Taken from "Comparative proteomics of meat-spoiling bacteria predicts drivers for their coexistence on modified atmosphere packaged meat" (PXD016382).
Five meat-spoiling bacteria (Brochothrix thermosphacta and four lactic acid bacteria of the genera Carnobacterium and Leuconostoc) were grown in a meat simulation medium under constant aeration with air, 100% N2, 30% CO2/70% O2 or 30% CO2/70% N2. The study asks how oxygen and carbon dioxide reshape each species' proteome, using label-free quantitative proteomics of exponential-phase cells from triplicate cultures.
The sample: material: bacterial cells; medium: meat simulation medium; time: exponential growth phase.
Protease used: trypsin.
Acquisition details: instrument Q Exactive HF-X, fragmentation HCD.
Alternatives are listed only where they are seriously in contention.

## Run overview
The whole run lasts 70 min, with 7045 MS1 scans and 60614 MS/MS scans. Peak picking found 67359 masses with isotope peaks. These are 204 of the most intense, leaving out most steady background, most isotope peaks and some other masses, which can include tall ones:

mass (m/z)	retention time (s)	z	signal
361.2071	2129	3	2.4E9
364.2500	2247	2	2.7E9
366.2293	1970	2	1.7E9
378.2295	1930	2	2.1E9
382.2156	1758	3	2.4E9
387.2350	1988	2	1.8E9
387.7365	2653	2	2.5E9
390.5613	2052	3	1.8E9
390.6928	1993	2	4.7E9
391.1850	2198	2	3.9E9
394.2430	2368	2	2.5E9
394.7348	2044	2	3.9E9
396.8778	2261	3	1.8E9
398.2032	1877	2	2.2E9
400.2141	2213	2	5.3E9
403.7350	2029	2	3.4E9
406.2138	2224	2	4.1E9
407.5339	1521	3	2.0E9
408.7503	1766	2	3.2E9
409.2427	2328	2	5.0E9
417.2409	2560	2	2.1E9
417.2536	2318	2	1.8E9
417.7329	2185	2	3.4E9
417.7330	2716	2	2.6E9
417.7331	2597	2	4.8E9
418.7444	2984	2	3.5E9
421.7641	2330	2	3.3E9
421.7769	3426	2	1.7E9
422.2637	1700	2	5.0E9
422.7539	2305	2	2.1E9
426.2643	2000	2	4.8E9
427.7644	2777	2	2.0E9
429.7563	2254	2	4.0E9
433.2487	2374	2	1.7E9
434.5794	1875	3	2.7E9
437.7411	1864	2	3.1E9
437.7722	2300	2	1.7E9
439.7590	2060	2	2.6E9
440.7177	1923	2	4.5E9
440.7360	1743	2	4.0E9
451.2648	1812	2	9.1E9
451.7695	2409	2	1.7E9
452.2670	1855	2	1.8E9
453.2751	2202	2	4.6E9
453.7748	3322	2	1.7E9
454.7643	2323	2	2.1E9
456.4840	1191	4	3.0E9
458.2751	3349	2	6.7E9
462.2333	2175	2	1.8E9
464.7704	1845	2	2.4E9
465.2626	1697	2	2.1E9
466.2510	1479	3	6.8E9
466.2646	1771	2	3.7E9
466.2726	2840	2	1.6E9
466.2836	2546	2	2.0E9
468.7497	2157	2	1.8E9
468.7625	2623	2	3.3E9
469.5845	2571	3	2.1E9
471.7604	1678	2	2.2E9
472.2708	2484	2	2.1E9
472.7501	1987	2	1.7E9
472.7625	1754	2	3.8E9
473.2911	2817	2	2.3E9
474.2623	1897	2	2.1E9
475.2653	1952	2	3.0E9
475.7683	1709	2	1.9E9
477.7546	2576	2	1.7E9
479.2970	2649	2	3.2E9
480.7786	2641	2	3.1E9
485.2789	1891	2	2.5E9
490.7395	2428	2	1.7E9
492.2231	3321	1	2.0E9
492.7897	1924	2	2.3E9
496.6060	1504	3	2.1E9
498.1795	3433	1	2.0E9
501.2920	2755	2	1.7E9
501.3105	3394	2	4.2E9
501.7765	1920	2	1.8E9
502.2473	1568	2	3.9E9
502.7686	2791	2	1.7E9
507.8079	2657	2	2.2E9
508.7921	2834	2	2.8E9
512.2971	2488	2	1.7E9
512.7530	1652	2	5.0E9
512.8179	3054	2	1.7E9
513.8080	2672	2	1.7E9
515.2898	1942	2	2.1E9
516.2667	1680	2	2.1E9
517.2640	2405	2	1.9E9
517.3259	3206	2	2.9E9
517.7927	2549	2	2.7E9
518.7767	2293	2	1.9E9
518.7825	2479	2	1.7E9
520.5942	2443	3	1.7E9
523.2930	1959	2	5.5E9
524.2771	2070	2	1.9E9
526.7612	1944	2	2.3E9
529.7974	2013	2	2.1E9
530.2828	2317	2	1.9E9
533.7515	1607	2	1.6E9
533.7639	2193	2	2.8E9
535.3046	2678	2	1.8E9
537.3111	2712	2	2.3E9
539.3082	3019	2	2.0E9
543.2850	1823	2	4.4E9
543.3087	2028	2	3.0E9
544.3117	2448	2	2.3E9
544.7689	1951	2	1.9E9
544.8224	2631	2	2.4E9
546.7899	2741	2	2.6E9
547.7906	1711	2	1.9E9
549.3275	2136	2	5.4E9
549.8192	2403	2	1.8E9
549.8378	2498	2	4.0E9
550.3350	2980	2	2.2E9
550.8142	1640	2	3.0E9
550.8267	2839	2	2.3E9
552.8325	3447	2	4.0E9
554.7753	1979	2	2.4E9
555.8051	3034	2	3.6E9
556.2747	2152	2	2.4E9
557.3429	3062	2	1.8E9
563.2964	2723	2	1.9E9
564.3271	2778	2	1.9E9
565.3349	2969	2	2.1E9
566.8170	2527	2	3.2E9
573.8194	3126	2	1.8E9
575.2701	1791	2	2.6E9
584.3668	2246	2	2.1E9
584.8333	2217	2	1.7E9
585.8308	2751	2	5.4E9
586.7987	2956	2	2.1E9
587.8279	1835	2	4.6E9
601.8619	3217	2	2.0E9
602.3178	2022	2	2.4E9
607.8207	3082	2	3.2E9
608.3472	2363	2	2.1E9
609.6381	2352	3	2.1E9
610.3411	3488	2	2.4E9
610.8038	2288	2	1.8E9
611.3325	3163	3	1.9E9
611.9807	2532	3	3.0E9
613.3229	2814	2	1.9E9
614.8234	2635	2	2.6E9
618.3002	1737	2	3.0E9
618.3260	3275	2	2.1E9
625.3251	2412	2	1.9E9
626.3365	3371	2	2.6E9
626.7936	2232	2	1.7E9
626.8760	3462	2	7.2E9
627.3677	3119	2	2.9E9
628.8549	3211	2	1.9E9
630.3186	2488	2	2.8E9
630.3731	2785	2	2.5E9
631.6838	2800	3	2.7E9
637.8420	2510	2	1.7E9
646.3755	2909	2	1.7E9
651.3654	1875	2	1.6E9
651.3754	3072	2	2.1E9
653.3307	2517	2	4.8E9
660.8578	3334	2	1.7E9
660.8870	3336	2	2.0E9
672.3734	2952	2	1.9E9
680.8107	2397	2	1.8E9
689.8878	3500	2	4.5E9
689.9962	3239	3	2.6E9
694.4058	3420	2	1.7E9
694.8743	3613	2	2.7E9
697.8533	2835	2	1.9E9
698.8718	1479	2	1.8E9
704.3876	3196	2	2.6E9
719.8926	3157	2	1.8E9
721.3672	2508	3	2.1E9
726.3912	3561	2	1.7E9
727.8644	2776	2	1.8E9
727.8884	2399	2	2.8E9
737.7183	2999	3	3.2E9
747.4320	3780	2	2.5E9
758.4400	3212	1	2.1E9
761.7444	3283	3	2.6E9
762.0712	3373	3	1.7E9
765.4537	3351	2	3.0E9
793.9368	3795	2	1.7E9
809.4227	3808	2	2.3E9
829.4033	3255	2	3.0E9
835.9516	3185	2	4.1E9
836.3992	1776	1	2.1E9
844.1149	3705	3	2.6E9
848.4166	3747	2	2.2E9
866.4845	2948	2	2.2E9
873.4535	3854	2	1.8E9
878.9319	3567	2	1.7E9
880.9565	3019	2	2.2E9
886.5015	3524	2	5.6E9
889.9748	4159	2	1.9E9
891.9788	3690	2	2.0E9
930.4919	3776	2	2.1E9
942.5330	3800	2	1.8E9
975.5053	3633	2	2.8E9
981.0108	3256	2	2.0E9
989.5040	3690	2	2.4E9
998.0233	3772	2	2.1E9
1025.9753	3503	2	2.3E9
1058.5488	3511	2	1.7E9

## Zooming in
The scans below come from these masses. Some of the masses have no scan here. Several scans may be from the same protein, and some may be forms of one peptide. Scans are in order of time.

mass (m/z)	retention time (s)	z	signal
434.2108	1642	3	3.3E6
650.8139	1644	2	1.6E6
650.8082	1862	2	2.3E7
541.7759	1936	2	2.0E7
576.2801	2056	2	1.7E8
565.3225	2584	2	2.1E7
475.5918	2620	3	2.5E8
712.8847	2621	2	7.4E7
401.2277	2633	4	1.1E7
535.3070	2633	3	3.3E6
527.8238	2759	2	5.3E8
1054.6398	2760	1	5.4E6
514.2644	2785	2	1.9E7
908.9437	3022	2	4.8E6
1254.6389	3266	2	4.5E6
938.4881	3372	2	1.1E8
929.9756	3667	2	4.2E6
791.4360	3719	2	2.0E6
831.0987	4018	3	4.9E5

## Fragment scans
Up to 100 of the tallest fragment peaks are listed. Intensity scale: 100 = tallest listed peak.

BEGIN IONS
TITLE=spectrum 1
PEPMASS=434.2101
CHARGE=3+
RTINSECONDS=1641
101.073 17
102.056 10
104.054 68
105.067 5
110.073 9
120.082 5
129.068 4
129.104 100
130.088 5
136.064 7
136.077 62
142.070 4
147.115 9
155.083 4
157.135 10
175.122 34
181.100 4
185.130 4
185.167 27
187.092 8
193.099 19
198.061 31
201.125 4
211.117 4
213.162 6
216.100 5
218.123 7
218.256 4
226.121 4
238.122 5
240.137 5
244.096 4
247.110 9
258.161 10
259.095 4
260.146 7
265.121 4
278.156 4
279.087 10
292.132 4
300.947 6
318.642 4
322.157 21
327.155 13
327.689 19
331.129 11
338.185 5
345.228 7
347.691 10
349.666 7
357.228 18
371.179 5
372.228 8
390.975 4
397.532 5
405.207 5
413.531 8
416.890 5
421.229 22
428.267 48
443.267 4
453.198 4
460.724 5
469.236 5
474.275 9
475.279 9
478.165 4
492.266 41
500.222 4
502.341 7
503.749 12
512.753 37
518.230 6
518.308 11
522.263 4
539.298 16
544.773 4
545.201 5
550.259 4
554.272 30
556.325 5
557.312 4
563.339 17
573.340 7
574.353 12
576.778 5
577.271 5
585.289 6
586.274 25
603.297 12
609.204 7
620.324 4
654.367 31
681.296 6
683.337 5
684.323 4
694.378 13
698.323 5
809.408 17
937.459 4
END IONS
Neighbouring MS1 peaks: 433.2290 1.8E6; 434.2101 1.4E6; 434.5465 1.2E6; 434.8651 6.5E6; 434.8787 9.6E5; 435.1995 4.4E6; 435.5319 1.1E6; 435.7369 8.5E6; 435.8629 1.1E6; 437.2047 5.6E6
Interpreted peaks: 101.073 imm Q | 102.056 imm E | 104.054 imm M | 136.077 imm Y | 175.122 y1 | 211.117 y3++ | 238.122 y4-NH3++ | 258.161 y2-CH4SO | 260.146 b2 | 322.157 y2 | 357.228 y3-CH4SO | 371.179 b3-H2O | 421.229 y3 | 428.267 y4-CH4SO | 492.266 y4 | 500.222 b4-H2O | 518.230 b4 | 550.259 internal-KEEY | 556.325 y5-CH4SO | 576.778 y9-NH3++ | 585.289 y9++ | 603.297 y5-NH3 | 620.324 y5 | 681.296 b5
Best candidate: MKEEYQAVM[+15.9949]R
Estimated probability: 0.99

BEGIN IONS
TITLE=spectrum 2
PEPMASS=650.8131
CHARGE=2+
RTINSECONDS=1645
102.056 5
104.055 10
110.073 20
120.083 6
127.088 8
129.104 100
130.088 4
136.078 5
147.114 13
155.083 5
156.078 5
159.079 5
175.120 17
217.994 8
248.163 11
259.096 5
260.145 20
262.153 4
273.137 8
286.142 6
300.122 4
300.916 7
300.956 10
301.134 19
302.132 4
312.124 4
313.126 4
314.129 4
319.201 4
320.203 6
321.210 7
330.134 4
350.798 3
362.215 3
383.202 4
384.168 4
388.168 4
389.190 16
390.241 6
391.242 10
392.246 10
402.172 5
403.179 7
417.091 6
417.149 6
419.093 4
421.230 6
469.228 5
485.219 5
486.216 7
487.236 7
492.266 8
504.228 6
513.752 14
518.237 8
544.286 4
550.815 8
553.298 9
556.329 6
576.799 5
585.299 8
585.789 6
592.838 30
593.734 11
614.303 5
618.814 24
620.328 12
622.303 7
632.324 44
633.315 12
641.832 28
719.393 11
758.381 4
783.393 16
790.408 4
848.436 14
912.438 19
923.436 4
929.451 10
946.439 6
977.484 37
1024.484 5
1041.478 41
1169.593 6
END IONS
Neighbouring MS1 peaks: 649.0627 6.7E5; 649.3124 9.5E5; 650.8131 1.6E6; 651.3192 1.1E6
Same neutral mass as scan 1, at another charge and at about the same time. Recurring here: that scan's b2, b4, y1, y3, y4, y5 and y9++.
Interpreted peaks: 102.056 imm E | 104.055 imm M | 136.078 imm Y | 175.120 y1 | 260.145 b2 | 389.190 b3 | 421.230 y3 | 492.266 y4 | 518.237 b4 | 556.329 y5-CH4SO | 585.299 y9++ | 618.814 p-CH4SO++ | 620.328 y5 | 719.393 y6-CH4SO | 783.393 y6 | 848.436 y7-CH4SO | 912.438 y7 | 977.484 y8-CH4SO | 1041.478 y8 | 1169.593 y9
Best candidate: MKEEYQAVM[+15.9949]R
Estimated probability: 0.99

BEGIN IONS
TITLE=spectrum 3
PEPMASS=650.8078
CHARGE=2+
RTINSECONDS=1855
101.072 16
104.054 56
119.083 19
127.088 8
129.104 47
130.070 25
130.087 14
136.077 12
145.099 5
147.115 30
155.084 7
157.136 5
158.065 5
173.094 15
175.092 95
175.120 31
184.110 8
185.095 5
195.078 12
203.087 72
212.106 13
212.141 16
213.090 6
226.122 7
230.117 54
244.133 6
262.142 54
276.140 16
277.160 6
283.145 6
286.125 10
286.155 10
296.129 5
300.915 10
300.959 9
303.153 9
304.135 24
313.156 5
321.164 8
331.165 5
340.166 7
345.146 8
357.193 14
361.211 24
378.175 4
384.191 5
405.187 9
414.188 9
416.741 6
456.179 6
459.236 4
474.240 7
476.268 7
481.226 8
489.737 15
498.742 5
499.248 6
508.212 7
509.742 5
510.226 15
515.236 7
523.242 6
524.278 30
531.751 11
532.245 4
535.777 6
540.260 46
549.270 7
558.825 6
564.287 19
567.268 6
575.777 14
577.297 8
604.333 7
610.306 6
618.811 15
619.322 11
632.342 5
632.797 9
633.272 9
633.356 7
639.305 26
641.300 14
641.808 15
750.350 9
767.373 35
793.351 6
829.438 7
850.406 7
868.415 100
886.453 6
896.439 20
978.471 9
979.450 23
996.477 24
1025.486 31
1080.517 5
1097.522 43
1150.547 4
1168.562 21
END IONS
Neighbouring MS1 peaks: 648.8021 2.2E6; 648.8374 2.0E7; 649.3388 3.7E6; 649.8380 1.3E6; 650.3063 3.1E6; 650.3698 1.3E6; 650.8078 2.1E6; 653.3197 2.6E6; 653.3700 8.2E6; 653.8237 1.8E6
Interpreted peaks: 101.072 imm Q | 104.054 imm M | 129.104 y1-H2O | 130.087 y1-NH3 | 136.077 imm Y | 145.099 internal-AT-CO | 147.115 y1 | 155.084 internal-AT-H2O | 173.094 internal-AT | 175.092 a2 | 203.087 b2 | 212.106 internal-TQ-H2O | 230.117 internal-TQ | 244.133 y2-H2O | 262.142 y2 | 276.140 a3 | 286.125 b3-H2O | 304.135 b3 | 313.156 internal-TQT-H2O | 331.165 internal-TQT | 345.146 internal-TQD | 361.211 y3 | 384.191 y6++ | 414.188 b4-H2O | 489.737 y8-H2O++ | 498.742 y8++ | 499.248 y8++ isotope | 508.212 internal-TQDY | 515.236 b5-H2O | 524.278 y4 | 540.260 y9-H2O++ | 549.270 y9++ | 575.777 y10-H2O++ | 639.305 y5 | 641.300 p-H2O++ | 641.808 p-H2O++ isotope | 767.373 y6 | 850.406 y7-H2O | 868.415 y7 | 978.471 y8-H2O | 979.450 y8-NH3 | 996.477 y8 | 1097.522 y9 | 1150.547 y10-H2O | 1168.562 y10
Best candidate: MATQTQDYVDK selected as M+1
Estimated probability: 0.90
Probable second peptide in the scan: M[+15.9949]KEEYQAVMR, 2+, precursor 650.80. Ions: 175.120 y1 | 405.187 b3 | 476.268 y4 | 604.333 y5 | 896.439 y7 | 1025.486 y8

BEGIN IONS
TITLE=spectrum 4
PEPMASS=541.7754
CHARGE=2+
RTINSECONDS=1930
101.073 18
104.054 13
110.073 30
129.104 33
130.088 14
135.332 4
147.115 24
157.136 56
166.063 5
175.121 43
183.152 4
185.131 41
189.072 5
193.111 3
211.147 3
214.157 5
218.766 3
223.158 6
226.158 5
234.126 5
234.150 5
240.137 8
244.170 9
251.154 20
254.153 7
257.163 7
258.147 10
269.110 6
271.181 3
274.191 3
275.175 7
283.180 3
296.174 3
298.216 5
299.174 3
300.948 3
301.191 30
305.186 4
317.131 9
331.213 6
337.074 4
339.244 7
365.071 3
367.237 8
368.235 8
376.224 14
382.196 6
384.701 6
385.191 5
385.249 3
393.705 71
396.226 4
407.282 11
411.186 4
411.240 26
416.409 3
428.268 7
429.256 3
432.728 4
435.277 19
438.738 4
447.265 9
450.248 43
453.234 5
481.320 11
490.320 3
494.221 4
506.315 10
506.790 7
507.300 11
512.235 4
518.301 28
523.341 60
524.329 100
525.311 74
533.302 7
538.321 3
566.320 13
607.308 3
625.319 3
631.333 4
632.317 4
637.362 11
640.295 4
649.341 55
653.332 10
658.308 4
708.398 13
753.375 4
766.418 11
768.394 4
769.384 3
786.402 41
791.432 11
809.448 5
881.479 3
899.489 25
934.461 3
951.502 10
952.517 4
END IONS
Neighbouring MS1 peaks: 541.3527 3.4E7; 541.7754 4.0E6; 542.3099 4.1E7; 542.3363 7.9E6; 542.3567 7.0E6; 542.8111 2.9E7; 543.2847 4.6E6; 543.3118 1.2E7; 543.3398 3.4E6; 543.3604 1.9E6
Interpreted peaks: 101.073 imm Q | 104.054 imm M | 129.104 y1-H2O | 130.088 y1-NH3 | 147.115 y1 | 189.072 b2 | 234.150 y2 | 305.186 y3 | 317.131 b3 | 376.224 y4 | 438.738 y8-H2O++ | 653.332 y6 | 766.418 y7 | 951.502 y9
Best candidate: MGQINYAASK
Estimated probability: 0.90

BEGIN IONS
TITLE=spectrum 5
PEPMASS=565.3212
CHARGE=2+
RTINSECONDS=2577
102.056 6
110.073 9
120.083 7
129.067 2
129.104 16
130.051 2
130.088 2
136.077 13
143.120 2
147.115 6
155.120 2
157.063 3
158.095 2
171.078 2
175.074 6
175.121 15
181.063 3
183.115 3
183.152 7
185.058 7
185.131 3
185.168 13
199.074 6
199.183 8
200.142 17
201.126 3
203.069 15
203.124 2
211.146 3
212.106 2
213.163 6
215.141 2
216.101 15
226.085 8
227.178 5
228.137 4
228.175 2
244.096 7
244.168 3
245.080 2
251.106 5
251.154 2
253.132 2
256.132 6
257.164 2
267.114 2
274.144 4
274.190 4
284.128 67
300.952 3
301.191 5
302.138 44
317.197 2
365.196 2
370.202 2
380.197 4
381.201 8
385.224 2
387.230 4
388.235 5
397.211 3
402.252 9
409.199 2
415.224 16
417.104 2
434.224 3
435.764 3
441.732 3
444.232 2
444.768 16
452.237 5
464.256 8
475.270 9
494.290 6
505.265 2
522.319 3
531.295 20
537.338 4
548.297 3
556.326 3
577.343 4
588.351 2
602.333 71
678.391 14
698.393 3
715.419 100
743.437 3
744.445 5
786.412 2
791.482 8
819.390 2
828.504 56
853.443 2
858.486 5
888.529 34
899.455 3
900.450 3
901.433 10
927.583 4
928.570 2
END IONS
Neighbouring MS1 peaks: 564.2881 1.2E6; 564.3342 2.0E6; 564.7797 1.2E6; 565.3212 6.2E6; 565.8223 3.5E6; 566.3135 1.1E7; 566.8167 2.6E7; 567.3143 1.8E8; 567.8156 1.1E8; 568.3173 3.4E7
Interpreted peaks: 102.056 imm E | 158.095 y1-NH3 | 175.074 a2 | 175.121 y1 | 185.058 b2-H2O | 185.131 internal-LA | 185.168 internal-VI-CO | 199.183 internal-IL-CO | 200.142 internal-QV-CO | 203.069 b2 | 213.163 internal-VI | 227.178 internal-IL | 228.137 internal-QV | 257.164 y2-NH3 | 274.144 a3 | 274.190 y2 | 284.128 b3-H2O | 302.138 b3 | 385.224 y3-NH3 | 387.230 a4 | 397.211 b4-H2O | 402.252 y3 | 415.224 b4 | 531.295 y4 | 602.333 y5 | 698.393 y6-NH3 | 715.419 y6 | 828.504 y7
Best candidate: DSVILAEQVR
Estimated probability: 0.99

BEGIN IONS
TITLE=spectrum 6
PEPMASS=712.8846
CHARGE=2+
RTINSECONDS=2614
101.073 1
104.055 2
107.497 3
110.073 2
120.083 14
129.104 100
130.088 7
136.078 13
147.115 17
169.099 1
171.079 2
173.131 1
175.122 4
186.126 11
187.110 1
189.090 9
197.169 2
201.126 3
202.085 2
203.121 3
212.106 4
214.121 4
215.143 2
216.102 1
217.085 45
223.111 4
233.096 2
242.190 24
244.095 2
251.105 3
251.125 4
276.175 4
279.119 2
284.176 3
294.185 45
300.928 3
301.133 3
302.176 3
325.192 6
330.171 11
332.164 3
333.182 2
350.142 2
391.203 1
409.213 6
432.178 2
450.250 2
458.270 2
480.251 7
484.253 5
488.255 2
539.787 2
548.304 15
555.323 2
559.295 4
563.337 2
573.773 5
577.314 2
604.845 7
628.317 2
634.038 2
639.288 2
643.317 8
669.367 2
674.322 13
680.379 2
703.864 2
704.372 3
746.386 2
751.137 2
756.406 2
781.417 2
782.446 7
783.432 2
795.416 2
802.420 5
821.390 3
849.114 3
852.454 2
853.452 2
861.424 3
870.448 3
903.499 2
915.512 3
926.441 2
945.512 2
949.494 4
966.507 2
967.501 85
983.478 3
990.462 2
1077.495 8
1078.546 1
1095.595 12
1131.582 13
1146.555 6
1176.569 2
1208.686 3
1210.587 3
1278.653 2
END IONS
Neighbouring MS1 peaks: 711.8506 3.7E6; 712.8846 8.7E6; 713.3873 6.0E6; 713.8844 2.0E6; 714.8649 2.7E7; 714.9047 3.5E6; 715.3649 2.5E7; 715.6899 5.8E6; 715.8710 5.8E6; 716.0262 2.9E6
Interpreted peaks: 120.083 imm F | 129.104 y1-H2O | 130.088 y1-NH3 | 136.078 imm Y | 147.115 y1 | 189.090 a2 | 212.106 internal-PN | 217.085 b2 | 242.190 internal-IK | 276.175 y2-H2O | 294.185 y2 | 302.176 a3 | 325.192 internal-PNI | 330.171 b3 | 350.142 internal-YAD | 391.203 y3-H2O | 409.213 y3 | 458.270 b4 | 480.251 y4 | 484.253 y8++ | 488.255 internal-PNIY | 539.787 y9-NH3++ | 548.304 y9++ | 555.323 b5 | 559.295 internal-PNIYA | 604.845 y10++ | 643.317 y5 | 669.367 b6 | 674.322 internal-PNIYAD | 704.372 p-NH3++ | 756.406 y6 | 782.446 b7 | 870.448 y7 | 945.512 b8 | 949.494 y8-H2O | 967.501 y8 | 1095.595 y9 | 1131.582 b10 | 1208.686 y10 | 1278.653 b11
Best candidate: SEIKPNIYADFK
Estimated probability: 0.99
Probable second peptide in the scan: NVDQNAAM[+15.9949]IFQR, 2+, precursor 711.85. Ions: 175.122 y1 | 214.121 b2 | 450.250 y3 | 563.337 y4 | 781.417 y6 | 852.454 y7

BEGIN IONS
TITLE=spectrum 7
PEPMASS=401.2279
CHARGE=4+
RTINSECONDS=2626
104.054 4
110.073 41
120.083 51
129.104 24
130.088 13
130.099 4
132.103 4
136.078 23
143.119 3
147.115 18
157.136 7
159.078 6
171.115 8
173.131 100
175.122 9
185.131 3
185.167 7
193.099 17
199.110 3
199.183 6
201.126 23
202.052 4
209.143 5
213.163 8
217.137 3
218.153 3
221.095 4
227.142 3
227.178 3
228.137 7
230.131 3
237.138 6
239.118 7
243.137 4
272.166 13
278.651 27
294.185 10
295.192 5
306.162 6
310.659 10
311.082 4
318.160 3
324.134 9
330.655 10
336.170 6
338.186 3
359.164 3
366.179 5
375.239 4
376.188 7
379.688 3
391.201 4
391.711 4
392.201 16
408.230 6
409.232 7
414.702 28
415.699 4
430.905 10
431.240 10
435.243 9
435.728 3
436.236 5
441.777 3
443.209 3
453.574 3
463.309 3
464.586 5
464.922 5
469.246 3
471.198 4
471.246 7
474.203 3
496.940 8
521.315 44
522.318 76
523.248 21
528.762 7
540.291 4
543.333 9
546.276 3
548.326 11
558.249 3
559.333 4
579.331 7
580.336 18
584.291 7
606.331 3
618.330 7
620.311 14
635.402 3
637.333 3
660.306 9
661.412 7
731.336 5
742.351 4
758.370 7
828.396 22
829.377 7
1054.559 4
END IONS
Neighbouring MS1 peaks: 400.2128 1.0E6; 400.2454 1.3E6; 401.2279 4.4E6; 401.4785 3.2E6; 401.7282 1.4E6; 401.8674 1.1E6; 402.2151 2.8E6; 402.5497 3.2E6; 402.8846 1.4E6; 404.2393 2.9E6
Interpreted peaks: 104.054 imm M | 110.073 imm H | 129.104 y1-H2O | 130.088 y1-NH3 | 147.115 y1 | 294.185 b3-H2O | 306.162 internal-PAH | 318.160 internal-PTH-H2O | 330.655 y6++ | 336.170 internal-PTH | 338.186 internal-THV | 366.179 y7++ | 392.201 y4 | 414.702 y8++ | 430.905 y12+++ | 431.240 b4-H2O | 435.243 internal-PTHV | 463.309 internal-HVLL | 464.586 y13+++ | 464.922 y13+++ isotope | 471.246 y9++ | 496.940 y14+++ | 523.248 y5 | 548.326 b5 | 637.333 y12-NH3++ | 660.306 y6 | 661.412 b6 | 731.336 y7 | 828.396 y8 | 1054.559 y10
Best candidate: LPTHVLLPAHMGGMK
Estimated probability: 0.99

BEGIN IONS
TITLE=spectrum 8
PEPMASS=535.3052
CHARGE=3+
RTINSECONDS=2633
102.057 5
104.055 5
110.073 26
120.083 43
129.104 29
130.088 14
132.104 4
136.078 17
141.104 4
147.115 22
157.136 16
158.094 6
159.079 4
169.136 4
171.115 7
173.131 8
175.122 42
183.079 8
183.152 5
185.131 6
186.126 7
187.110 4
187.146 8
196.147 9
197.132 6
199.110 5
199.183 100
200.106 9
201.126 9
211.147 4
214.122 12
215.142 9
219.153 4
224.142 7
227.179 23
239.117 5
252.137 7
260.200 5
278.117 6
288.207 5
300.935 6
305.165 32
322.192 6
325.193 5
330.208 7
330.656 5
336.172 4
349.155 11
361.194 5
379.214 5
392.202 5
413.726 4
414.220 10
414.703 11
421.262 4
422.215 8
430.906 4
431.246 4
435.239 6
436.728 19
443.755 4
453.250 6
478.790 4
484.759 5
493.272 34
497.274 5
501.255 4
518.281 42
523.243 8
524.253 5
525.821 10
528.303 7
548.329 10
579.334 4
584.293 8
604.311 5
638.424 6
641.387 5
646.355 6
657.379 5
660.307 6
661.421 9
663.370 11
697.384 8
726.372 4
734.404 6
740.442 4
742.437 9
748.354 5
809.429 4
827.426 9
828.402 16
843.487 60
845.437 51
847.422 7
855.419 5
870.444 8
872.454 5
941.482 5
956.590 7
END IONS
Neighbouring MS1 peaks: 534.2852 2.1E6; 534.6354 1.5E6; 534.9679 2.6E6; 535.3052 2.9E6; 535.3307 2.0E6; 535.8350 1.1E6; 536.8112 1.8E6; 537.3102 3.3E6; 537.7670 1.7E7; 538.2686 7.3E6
Interpreted peaks: 104.055 imm M | 110.073 imm H | 129.104 y1-H2O | 130.088 y1-NH3 | 147.115 y1 | 183.152 a2 | 211.147 b2 | 330.656 y6++ | 392.202 y4 | 414.703 y8++ | 430.906 y12+++ | 431.246 b4-H2O | 523.243 y5 | 548.329 b5 | 660.307 y6 | 661.421 b6 | 828.402 y8 | 941.482 y9
Best candidate: LPTHVLLPAHMGGMK selected as M+2
Estimated probability: 0.90

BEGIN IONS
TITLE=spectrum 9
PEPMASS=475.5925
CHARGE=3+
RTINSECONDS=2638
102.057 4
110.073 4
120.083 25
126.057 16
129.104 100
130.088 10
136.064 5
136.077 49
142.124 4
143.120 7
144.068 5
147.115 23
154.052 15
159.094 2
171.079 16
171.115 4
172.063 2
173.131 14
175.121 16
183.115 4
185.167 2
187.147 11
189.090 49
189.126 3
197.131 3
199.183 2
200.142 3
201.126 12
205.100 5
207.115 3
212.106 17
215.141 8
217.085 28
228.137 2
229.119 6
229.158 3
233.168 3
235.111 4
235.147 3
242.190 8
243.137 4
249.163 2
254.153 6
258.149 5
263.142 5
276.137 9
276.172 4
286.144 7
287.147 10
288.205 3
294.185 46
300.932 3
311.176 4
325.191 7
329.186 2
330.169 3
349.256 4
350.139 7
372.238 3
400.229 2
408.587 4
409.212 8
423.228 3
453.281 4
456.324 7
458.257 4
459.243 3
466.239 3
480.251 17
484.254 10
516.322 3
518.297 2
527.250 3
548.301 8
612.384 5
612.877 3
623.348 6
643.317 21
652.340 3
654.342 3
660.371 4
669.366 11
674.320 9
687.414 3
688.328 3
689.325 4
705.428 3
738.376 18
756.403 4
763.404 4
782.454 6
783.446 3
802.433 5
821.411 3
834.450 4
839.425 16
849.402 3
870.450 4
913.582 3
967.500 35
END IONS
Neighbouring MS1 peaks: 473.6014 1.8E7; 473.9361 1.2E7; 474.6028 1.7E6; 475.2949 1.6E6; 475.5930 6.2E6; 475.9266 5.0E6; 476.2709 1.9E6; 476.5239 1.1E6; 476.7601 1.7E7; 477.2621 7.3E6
The same neutral mass as scan 6, in a different charge state and at about the same time. The peaks in common include that scan's y3, y4, y5, y6, y7, y8, y8++ and y9++.
Interpreted peaks: 102.057 imm E | 120.083 imm F | 129.104 y1-H2O | 130.088 y1-NH3 | 136.077 imm Y | 147.115 y1 | 189.090 a2 | 200.142 internal-NI-CO | 207.115 internal-YA-CO | 212.106 internal-PN | 215.141 internal-EI-CO | 217.085 b2 | 228.137 internal-NI | 235.111 internal-YA | 242.190 internal-IK | 243.137 internal-EI | 276.172 y2-H2O | 294.185 y2 | 325.191 internal-PNI | 330.169 b3 | 350.139 internal-YAD | 409.212 y3 | 480.251 y4 | 484.254 y8++ | 548.301 y9++ | 643.317 y5 | 652.340 b6-NH3 | 669.366 b6 | 674.320 internal-PNIYAD | 756.403 y6 | 782.454 b7 | 870.450 y7 | 967.500 y8
Best candidate: SEIKPNIYADFK
Estimated probability: 0.99

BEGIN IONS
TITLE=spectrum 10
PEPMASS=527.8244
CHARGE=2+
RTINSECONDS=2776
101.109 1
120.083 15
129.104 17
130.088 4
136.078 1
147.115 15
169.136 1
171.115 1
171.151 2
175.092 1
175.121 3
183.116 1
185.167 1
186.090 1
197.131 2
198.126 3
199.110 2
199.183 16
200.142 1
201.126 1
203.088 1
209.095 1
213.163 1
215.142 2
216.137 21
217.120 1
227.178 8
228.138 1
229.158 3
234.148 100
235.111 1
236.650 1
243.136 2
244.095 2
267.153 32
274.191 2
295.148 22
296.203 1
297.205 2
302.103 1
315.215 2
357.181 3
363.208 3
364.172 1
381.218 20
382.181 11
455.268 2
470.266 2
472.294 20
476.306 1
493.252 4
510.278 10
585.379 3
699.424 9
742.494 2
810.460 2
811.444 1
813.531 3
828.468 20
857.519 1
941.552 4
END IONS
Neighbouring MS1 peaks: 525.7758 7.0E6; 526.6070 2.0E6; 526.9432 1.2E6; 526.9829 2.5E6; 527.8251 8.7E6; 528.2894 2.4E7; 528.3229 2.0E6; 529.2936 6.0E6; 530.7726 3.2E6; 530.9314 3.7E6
Interpreted peaks: 175.121 y1 | 199.183 a2 | 227.178 b2 | 228.138 y4-NH3++ | 236.650 y4++ | 357.181 internal-LEN | 455.268 y4-NH3 | 470.266 b4 | 472.294 y4 | 585.379 y5 | 699.424 y6 | 810.460 y7-H2O | 811.444 y7-NH3 | 828.468 y7 | 941.552 y8
Best candidate: ILENIPLSR
Estimated probability: 0.99

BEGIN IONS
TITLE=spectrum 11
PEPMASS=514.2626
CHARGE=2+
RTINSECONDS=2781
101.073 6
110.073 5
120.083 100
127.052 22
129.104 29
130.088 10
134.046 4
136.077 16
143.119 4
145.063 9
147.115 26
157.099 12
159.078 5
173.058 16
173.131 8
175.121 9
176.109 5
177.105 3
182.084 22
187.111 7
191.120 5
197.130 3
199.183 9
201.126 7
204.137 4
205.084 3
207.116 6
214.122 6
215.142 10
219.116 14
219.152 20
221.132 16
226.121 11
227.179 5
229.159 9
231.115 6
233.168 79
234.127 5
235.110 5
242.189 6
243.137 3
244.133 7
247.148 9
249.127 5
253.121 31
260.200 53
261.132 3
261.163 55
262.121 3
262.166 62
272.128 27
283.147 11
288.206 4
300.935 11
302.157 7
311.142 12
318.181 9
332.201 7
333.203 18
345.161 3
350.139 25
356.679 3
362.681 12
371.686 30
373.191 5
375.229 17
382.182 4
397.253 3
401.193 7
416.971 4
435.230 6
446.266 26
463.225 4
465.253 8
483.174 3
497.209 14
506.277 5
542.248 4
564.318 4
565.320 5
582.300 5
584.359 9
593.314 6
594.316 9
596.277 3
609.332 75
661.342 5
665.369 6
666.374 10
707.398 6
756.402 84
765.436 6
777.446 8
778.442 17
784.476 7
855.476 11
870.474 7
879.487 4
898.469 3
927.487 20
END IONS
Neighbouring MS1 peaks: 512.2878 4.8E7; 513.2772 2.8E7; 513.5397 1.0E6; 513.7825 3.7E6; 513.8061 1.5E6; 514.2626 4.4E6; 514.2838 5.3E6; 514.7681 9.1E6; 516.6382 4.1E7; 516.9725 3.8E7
Interpreted peaks: 120.083 imm F | 129.104 y1-H2O | 130.088 y1-NH3 | 136.077 imm Y | 145.063 a2 | 147.115 y1 | 173.058 b2 | 242.189 y2-H2O | 244.133 a3 | 260.200 y2 | 272.128 b3 | 350.139 internal-YAD | 375.229 y3 | 382.182 internal-FYA | 446.266 y4 | 463.225 internal-YADL | 497.209 internal-FYAD | 609.332 y5 | 756.402 y6 | 855.476 y7
Best candidate: GDVFYADLK
Estimated probability: 0.90

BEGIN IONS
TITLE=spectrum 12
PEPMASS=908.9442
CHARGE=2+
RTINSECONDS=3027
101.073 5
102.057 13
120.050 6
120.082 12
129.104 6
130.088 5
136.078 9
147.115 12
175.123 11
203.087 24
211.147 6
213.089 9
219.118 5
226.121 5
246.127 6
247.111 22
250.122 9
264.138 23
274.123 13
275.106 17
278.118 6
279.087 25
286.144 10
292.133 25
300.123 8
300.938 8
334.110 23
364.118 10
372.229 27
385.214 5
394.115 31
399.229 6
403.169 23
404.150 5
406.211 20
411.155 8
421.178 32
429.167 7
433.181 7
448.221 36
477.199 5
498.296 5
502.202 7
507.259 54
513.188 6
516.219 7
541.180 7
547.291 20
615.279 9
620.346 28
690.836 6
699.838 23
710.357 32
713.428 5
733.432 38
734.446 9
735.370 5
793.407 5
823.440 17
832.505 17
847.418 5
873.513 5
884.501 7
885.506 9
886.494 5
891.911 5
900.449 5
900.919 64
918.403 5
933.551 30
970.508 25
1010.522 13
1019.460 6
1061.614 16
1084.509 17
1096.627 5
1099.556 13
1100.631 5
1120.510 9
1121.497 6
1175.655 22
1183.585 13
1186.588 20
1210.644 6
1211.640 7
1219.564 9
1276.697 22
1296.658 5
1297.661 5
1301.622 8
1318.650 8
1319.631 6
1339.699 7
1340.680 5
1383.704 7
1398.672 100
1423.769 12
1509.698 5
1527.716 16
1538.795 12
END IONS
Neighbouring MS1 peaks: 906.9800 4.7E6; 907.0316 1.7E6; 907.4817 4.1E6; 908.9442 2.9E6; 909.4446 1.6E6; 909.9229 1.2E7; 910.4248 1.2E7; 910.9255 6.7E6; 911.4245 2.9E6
Interpreted peaks: 101.073 imm Q | 120.050 a1 | 120.082 imm F | 175.123 y1 | 279.087 b2 | 394.115 b3 | 406.211 y4 | 507.259 y5 | 513.188 a4 | 541.180 b4 | 620.346 y6 | 733.432 y7 | 832.505 y8 | 933.551 y9 | 1061.614 y10 | 1175.655 y11 | 1276.697 y12 | 1423.769 y13 | 1538.795 y14
Best candidate: M[+15.9949]MDFTNQTVLITGSSR
Estimated probability: 0.50
Close rivals: MM[+15.9949]DFTNQTVLITGSSR (0.45)
The doubt is over which residue is modified.
Probable second peptide in the scan: GLDIVVVTTAQNDEEGR, 2+, precursor 908.47. Ions: 286.144 b3 | 399.229 b4 | 498.296 b5 | 918.403 y8 | 1019.460 y9 | 1120.510 y10 | 1318.650 y12

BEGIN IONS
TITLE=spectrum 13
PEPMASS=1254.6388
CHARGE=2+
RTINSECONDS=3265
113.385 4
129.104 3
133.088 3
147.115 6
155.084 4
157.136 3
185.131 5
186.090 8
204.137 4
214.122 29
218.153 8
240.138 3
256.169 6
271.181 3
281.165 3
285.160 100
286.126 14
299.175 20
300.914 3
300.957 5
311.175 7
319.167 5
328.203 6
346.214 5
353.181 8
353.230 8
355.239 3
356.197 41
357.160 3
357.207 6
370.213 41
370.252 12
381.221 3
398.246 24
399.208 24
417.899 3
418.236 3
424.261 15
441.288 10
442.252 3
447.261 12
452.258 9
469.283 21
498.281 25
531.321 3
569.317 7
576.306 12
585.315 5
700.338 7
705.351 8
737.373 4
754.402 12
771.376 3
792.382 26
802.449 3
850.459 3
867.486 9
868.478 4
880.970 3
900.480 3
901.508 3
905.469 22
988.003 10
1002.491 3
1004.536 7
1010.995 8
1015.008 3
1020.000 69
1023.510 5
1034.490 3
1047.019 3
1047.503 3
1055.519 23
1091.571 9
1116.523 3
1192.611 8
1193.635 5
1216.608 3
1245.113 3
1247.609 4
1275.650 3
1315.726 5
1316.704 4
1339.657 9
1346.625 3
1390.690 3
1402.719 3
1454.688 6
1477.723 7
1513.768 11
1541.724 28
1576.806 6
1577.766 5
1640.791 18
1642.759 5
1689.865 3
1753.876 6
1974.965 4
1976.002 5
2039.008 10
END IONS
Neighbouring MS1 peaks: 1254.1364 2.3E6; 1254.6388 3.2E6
Interpreted peaks: 129.104 y1-H2O | 147.115 y1 | 155.084 internal-PG | 157.136 internal-AI-CO | 185.131 internal-AI | 186.090 internal-NA | 214.122 b2 | 218.153 y2 | 256.169 internal-AIA | 285.160 b3 | 286.126 internal-PGM | 299.175 internal-NAI | 328.203 y3-H2O | 346.214 y3 | 370.213 internal-NAIA | 370.252 a4 | 381.221 b4-NH3 | 398.246 b4 | 399.208 internal-PGMI | 441.288 a5 | 447.261 y4 | 452.258 b5-NH3 | 469.283 b5 | 498.281 internal-PGMIV | 576.306 y5 | 585.315 internal-PGMIVS | 705.351 y6 | 737.373 b8-NH3 | 754.402 b8 | 792.382 y7 | 850.459 b9-NH3 | 867.486 b9 | 905.469 y8 | 988.003 y19-CH4SO++ | 1004.536 y9 | 1010.995 y19-H2O++ | 1020.000 y19++ | 1055.519 y20++ | 1091.571 y10 | 1192.611 y11 | 1339.657 y12 | 1390.690 y13-CH4SO | 1454.688 y13 | 1477.723 y14-CH4SO | 1541.724 y14 | 1640.791 y15 | 1753.876 y16 | 2039.008 y19
Best candidate: VNAIAPGMIVSDM[+15.9949]TSVLSEETQAK selected as M+1
Estimated probability: 0.99

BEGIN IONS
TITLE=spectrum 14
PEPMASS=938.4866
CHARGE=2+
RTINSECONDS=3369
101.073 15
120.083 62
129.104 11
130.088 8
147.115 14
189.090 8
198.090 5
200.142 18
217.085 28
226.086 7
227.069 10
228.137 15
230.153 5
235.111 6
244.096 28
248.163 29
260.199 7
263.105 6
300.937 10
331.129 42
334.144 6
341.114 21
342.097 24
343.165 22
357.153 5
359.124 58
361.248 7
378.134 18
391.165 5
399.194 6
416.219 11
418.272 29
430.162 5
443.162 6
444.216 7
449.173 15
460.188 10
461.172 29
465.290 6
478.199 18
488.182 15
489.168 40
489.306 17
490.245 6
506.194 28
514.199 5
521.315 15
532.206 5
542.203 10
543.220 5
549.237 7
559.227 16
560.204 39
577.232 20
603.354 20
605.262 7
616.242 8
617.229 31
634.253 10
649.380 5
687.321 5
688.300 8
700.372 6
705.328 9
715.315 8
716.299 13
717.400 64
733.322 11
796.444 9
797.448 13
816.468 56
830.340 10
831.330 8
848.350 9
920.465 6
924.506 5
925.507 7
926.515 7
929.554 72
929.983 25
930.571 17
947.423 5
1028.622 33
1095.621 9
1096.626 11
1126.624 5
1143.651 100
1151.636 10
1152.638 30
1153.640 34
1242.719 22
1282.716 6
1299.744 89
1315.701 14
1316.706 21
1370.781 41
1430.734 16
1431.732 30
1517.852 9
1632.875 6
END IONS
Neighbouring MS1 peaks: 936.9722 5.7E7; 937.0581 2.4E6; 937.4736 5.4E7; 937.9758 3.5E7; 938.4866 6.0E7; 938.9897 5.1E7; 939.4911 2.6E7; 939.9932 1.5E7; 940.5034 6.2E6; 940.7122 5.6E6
Interpreted peaks: 101.073 a1 | 120.083 imm F | 129.104 y1-H2O | 130.088 y1-NH3 | 147.115 y1 | 226.086 b2-H2O | 227.069 b2-NH3 | 228.137 internal-AGV | 230.153 y2-H2O | 235.111 internal-DF-CO | 244.096 b2 | 248.163 y2 | 263.105 internal-DF | 331.129 a3 | 334.144 internal-DFA | 341.114 b3-H2O | 342.097 b3-NH3 | 343.165 internal-AGVD | 359.124 b3 | 361.248 y3 | 378.134 internal-DDF | 391.165 internal-DFAG | 418.272 y4 | 449.173 internal-DDFA | 478.199 a4 | 488.182 b4-H2O | 489.168 b4-NH3 | 489.306 y5 | 506.194 b4 | 549.237 a5 | 559.227 b5-H2O | 560.204 b5-NH3 | 577.232 b5 | 603.354 y6 | 616.242 b6-H2O | 617.229 b6-NH3 | 634.253 b6 | 700.372 y7-NH3 | 705.328 a7 | 715.315 b7-H2O | 716.299 b7-NH3 | 717.400 y7 | 733.322 b7 | 816.468 y8 | 830.340 b8-H2O | 831.330 b8-NH3 | 848.350 b8 | 929.554 y9 | 929.983 p-NH3++ | 947.423 b9 | 1028.622 y10 | 1126.624 y11-NH3 | 1143.651 y11 | 1242.719 y12 | 1282.716 y13-NH3 | 1299.744 y13 | 1370.781 y14 | 1517.852 y15 | 1632.875 y16
Best candidate: QDDFAGVDVLVNNAGITK
Estimated probability: 0.99
Probable second peptide in the scan: SENIDYGGLQFQGGFLK, 2+, precursor 936.97. Ions: 217.085 b2 | 260.199 y2 | 444.216 b4 | 521.315 y5 | 796.444 y7 | 924.506 y8 | 1151.636 y11

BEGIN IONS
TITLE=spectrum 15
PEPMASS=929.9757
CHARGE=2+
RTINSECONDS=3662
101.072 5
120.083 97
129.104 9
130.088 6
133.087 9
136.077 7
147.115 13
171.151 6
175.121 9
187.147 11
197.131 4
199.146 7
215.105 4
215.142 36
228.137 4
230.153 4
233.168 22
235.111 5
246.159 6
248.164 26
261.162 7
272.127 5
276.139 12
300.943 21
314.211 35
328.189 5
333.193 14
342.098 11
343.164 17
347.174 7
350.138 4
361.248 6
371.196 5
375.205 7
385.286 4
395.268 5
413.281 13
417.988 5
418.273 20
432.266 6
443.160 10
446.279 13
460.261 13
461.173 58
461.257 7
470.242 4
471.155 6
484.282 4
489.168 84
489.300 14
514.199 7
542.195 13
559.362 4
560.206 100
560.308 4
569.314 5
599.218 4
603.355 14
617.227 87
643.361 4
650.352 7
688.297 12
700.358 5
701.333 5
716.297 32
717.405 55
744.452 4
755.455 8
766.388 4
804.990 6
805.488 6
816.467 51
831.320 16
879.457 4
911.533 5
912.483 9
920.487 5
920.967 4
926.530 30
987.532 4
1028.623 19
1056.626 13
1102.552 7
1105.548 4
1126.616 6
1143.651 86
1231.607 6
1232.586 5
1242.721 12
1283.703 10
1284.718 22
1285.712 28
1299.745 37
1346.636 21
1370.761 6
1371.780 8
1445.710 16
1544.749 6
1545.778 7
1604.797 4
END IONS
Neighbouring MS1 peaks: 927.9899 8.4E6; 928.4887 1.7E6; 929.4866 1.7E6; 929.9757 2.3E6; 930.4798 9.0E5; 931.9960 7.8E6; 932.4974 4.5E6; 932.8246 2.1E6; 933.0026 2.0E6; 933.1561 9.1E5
Relative to scan 14, the neutral mass is about 17.02 Da lighter. Shared peaks include scan 14's y3, y4, y6, y8, y10, y11, y12 and y13. Moved by the same mass: scan 14's b3 to 342.098, b4 to 489.168, b5 to 560.206, b6 to 617.227, b7 to 716.297.
Interpreted peaks: 101.072 imm Q | 120.083 imm F | 129.104 y1-H2O | 130.088 y1-NH3 | 147.115 y1 | 187.147 internal-IT-CO | 197.131 internal-IT-H2O | 215.105 internal-VD | 215.142 internal-IT | 228.137 internal-AGV | 230.153 y2-H2O | 248.164 y2 | 272.127 internal-GVD | 276.139 internal-FAG | 328.189 internal-DVL | 342.098 b3 | 343.164 internal-AGVD | 361.248 y3 | 371.196 internal-GVDV | 375.205 internal-FAGV | 418.273 y4 | 461.173 a4 | 471.155 b4-H2O | 489.168 b4 | 542.195 b5-H2O | 560.206 b5 | 599.218 b6-H2O | 603.355 y6 | 617.227 b6 | 716.297 b7 | 816.467 y8 | 831.320 b8 | 920.967 p-H2O++ | 1028.623 y10 | 1126.616 y11-NH3 | 1143.651 y11 | 1242.721 y12 | 1299.745 y13
Best candidate: [-17.0265]-QDDFAGVDVLVNNAGITK
Estimated probability: 0.99

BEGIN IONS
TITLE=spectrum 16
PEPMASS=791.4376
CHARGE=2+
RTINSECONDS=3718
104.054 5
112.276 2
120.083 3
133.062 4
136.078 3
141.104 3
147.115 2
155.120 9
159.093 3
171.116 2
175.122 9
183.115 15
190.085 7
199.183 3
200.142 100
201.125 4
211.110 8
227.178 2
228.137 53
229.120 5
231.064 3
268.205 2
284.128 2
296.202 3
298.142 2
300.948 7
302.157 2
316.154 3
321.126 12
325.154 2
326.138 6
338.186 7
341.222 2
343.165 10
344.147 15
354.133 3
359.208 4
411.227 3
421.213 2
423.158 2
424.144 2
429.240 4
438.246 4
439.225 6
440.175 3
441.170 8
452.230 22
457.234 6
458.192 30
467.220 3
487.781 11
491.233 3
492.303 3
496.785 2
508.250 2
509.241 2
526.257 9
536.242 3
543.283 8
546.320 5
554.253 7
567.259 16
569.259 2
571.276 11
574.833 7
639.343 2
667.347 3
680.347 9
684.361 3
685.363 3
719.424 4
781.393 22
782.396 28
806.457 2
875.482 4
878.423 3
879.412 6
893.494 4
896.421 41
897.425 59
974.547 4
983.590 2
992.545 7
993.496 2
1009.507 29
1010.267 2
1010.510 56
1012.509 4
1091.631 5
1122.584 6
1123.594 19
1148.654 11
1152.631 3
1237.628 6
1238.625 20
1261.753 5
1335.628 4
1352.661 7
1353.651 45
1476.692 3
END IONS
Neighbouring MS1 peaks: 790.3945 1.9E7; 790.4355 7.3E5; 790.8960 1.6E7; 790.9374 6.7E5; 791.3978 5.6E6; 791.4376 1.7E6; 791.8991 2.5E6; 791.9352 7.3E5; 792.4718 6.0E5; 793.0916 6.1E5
Interpreted peaks: 104.054 imm M | 133.062 y1 | 190.085 y2 | 321.126 y3 | 438.246 b9-H2O++ | 487.781 b10-H2O++ | 491.233 y5 | 492.303 b5 | 496.785 b10++ | 546.320 b11++ | 574.833 b12++ | 719.424 b7 | 806.457 b8 | 875.482 b9-H2O | 893.494 b9 | 974.547 b10-H2O | 1091.631 b11 | 1148.654 b12
Best candidate: HGAIINLSSVVGLMGN
Estimated probability: 0.90

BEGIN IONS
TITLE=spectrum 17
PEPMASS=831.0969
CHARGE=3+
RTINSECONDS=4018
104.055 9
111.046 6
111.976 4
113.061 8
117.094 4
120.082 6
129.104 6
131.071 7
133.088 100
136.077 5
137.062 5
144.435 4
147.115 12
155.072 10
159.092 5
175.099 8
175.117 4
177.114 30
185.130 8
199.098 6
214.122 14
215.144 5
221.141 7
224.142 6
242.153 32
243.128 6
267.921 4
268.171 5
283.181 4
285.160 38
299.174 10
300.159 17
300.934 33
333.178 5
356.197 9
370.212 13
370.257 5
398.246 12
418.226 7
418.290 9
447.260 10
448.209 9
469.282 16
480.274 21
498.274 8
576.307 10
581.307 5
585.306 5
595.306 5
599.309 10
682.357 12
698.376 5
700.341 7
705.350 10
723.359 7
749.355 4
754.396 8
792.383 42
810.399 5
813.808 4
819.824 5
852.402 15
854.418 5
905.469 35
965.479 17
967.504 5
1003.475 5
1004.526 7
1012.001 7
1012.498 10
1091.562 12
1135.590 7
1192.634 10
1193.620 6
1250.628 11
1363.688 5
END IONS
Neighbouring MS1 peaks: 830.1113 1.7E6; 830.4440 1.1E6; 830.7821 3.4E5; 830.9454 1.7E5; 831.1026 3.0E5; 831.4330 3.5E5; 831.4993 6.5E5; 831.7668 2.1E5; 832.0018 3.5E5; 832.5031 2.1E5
Interpreted peaks: 104.055 imm M | 129.104 y1-H2O | 147.115 y1 | 214.122 b2 | 285.160 b3 | 299.174 internal-NAI | 370.212 internal-NAIA | 398.246 b4 | 447.260 y4 | 469.282 b5 | 576.307 y5 | 705.350 y6 | 754.396 b8 | 792.383 y7 | 905.469 y8 | 1003.475 y19-NH3++ | 1004.526 y9 | 1012.001 y19++ | 1012.498 y19++ isotope | 1091.562 y10 | 1192.634 y11
Best candidate: VNAIAPGMIVSDMTSVLSEETQAK
Estimated probability: 0.99

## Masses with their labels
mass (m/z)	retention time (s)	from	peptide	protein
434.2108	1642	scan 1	MKEEYQAVM[+15.9949]R	mRNA interferase (A0A9Q3XVF5)
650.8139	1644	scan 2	MKEEYQAVM[+15.9949]R	mRNA interferase (A0A9Q3XVF5)
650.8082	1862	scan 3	MATQTQDYVDK selected as M+1	LTA synthase family protein (A0A9Q3SXR4)
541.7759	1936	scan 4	MGQINYAASK	3-oxoacyl-[acyl-carrier protein] reductase (A0ABM9V3Q7)
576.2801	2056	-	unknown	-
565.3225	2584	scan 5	DSVILAEQVR	mRNA interferase (A0A9Q3XVF5)
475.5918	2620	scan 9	SEIKPNIYADFK	3-oxoacyl-[acyl-carrier protein] reductase (A0ABM9V3Q7)
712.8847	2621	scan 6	SEIKPNIYADFK	3-oxoacyl-[acyl-carrier protein] reductase (A0ABM9V3Q7)
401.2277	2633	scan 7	LPTHVLLPAHMGGMK	mRNA interferase (A0A9Q3XVF5)
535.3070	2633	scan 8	LPTHVLLPAHMGGMK selected as M+2	mRNA interferase (A0A9Q3XVF5)
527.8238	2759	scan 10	ILENIPLSR	3-oxoacyl-[acyl-carrier protein] reductase (A0ABM9V3Q7)
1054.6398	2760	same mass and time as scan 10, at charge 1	ILENIPLSR	3-oxoacyl-[acyl-carrier protein] reductase (A0ABM9V3Q7)
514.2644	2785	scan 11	GDVFYADLK	mRNA interferase (A0A9Q3XVF5)
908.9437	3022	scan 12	M[+15.9949]MDFTNQTVLITGSSR (site uncertain)	3-oxoacyl-[acyl-carrier protein] reductase (A0ABM9V3Q7)
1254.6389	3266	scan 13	VNAIAPGMIVSDM[+15.9949]TSVLSEETQAK selected as M+1	3-oxoacyl-[acyl-carrier protein] reductase (A0ABM9V3Q7)
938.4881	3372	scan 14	QDDFAGVDVLVNNAGITK	3-oxoacyl-[acyl-carrier protein] reductase (A0ABM9V3Q7)
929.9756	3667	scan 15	[-17.0265]-QDDFAGVDVLVNNAGITK	3-oxoacyl-[acyl-carrier protein] reductase (A0ABM9V3Q7)
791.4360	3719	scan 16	HGAIINLSSVVGLMGN	3-oxoacyl-[acyl-carrier protein] reductase (A0ABM9V3Q7)
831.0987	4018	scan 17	VNAIAPGMIVSDMTSVLSEETQAK	3-oxoacyl-[acyl-carrier protein] reductase (A0ABM9V3Q7)

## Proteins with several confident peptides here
- Scans 1, 2, 5, 7, 8 and 11: 4 peptides of mRNA interferase (C122C_0537, A0A9Q3XVF5). These scans cover residues 1-19, 61-75 and 77-86 of its 121 residues.
- Scans 4, 6, 9, 10, 12, 13, 14, 15, 16 and 17: 7 peptides of 3-oxoacyl-[acyl-carrier protein] reductase (C122C_0885, A0ABM9V3Q7). These scans cover residues 2-17, 40-51, 77-94, 133-158 and 179-211 of its 244 residues.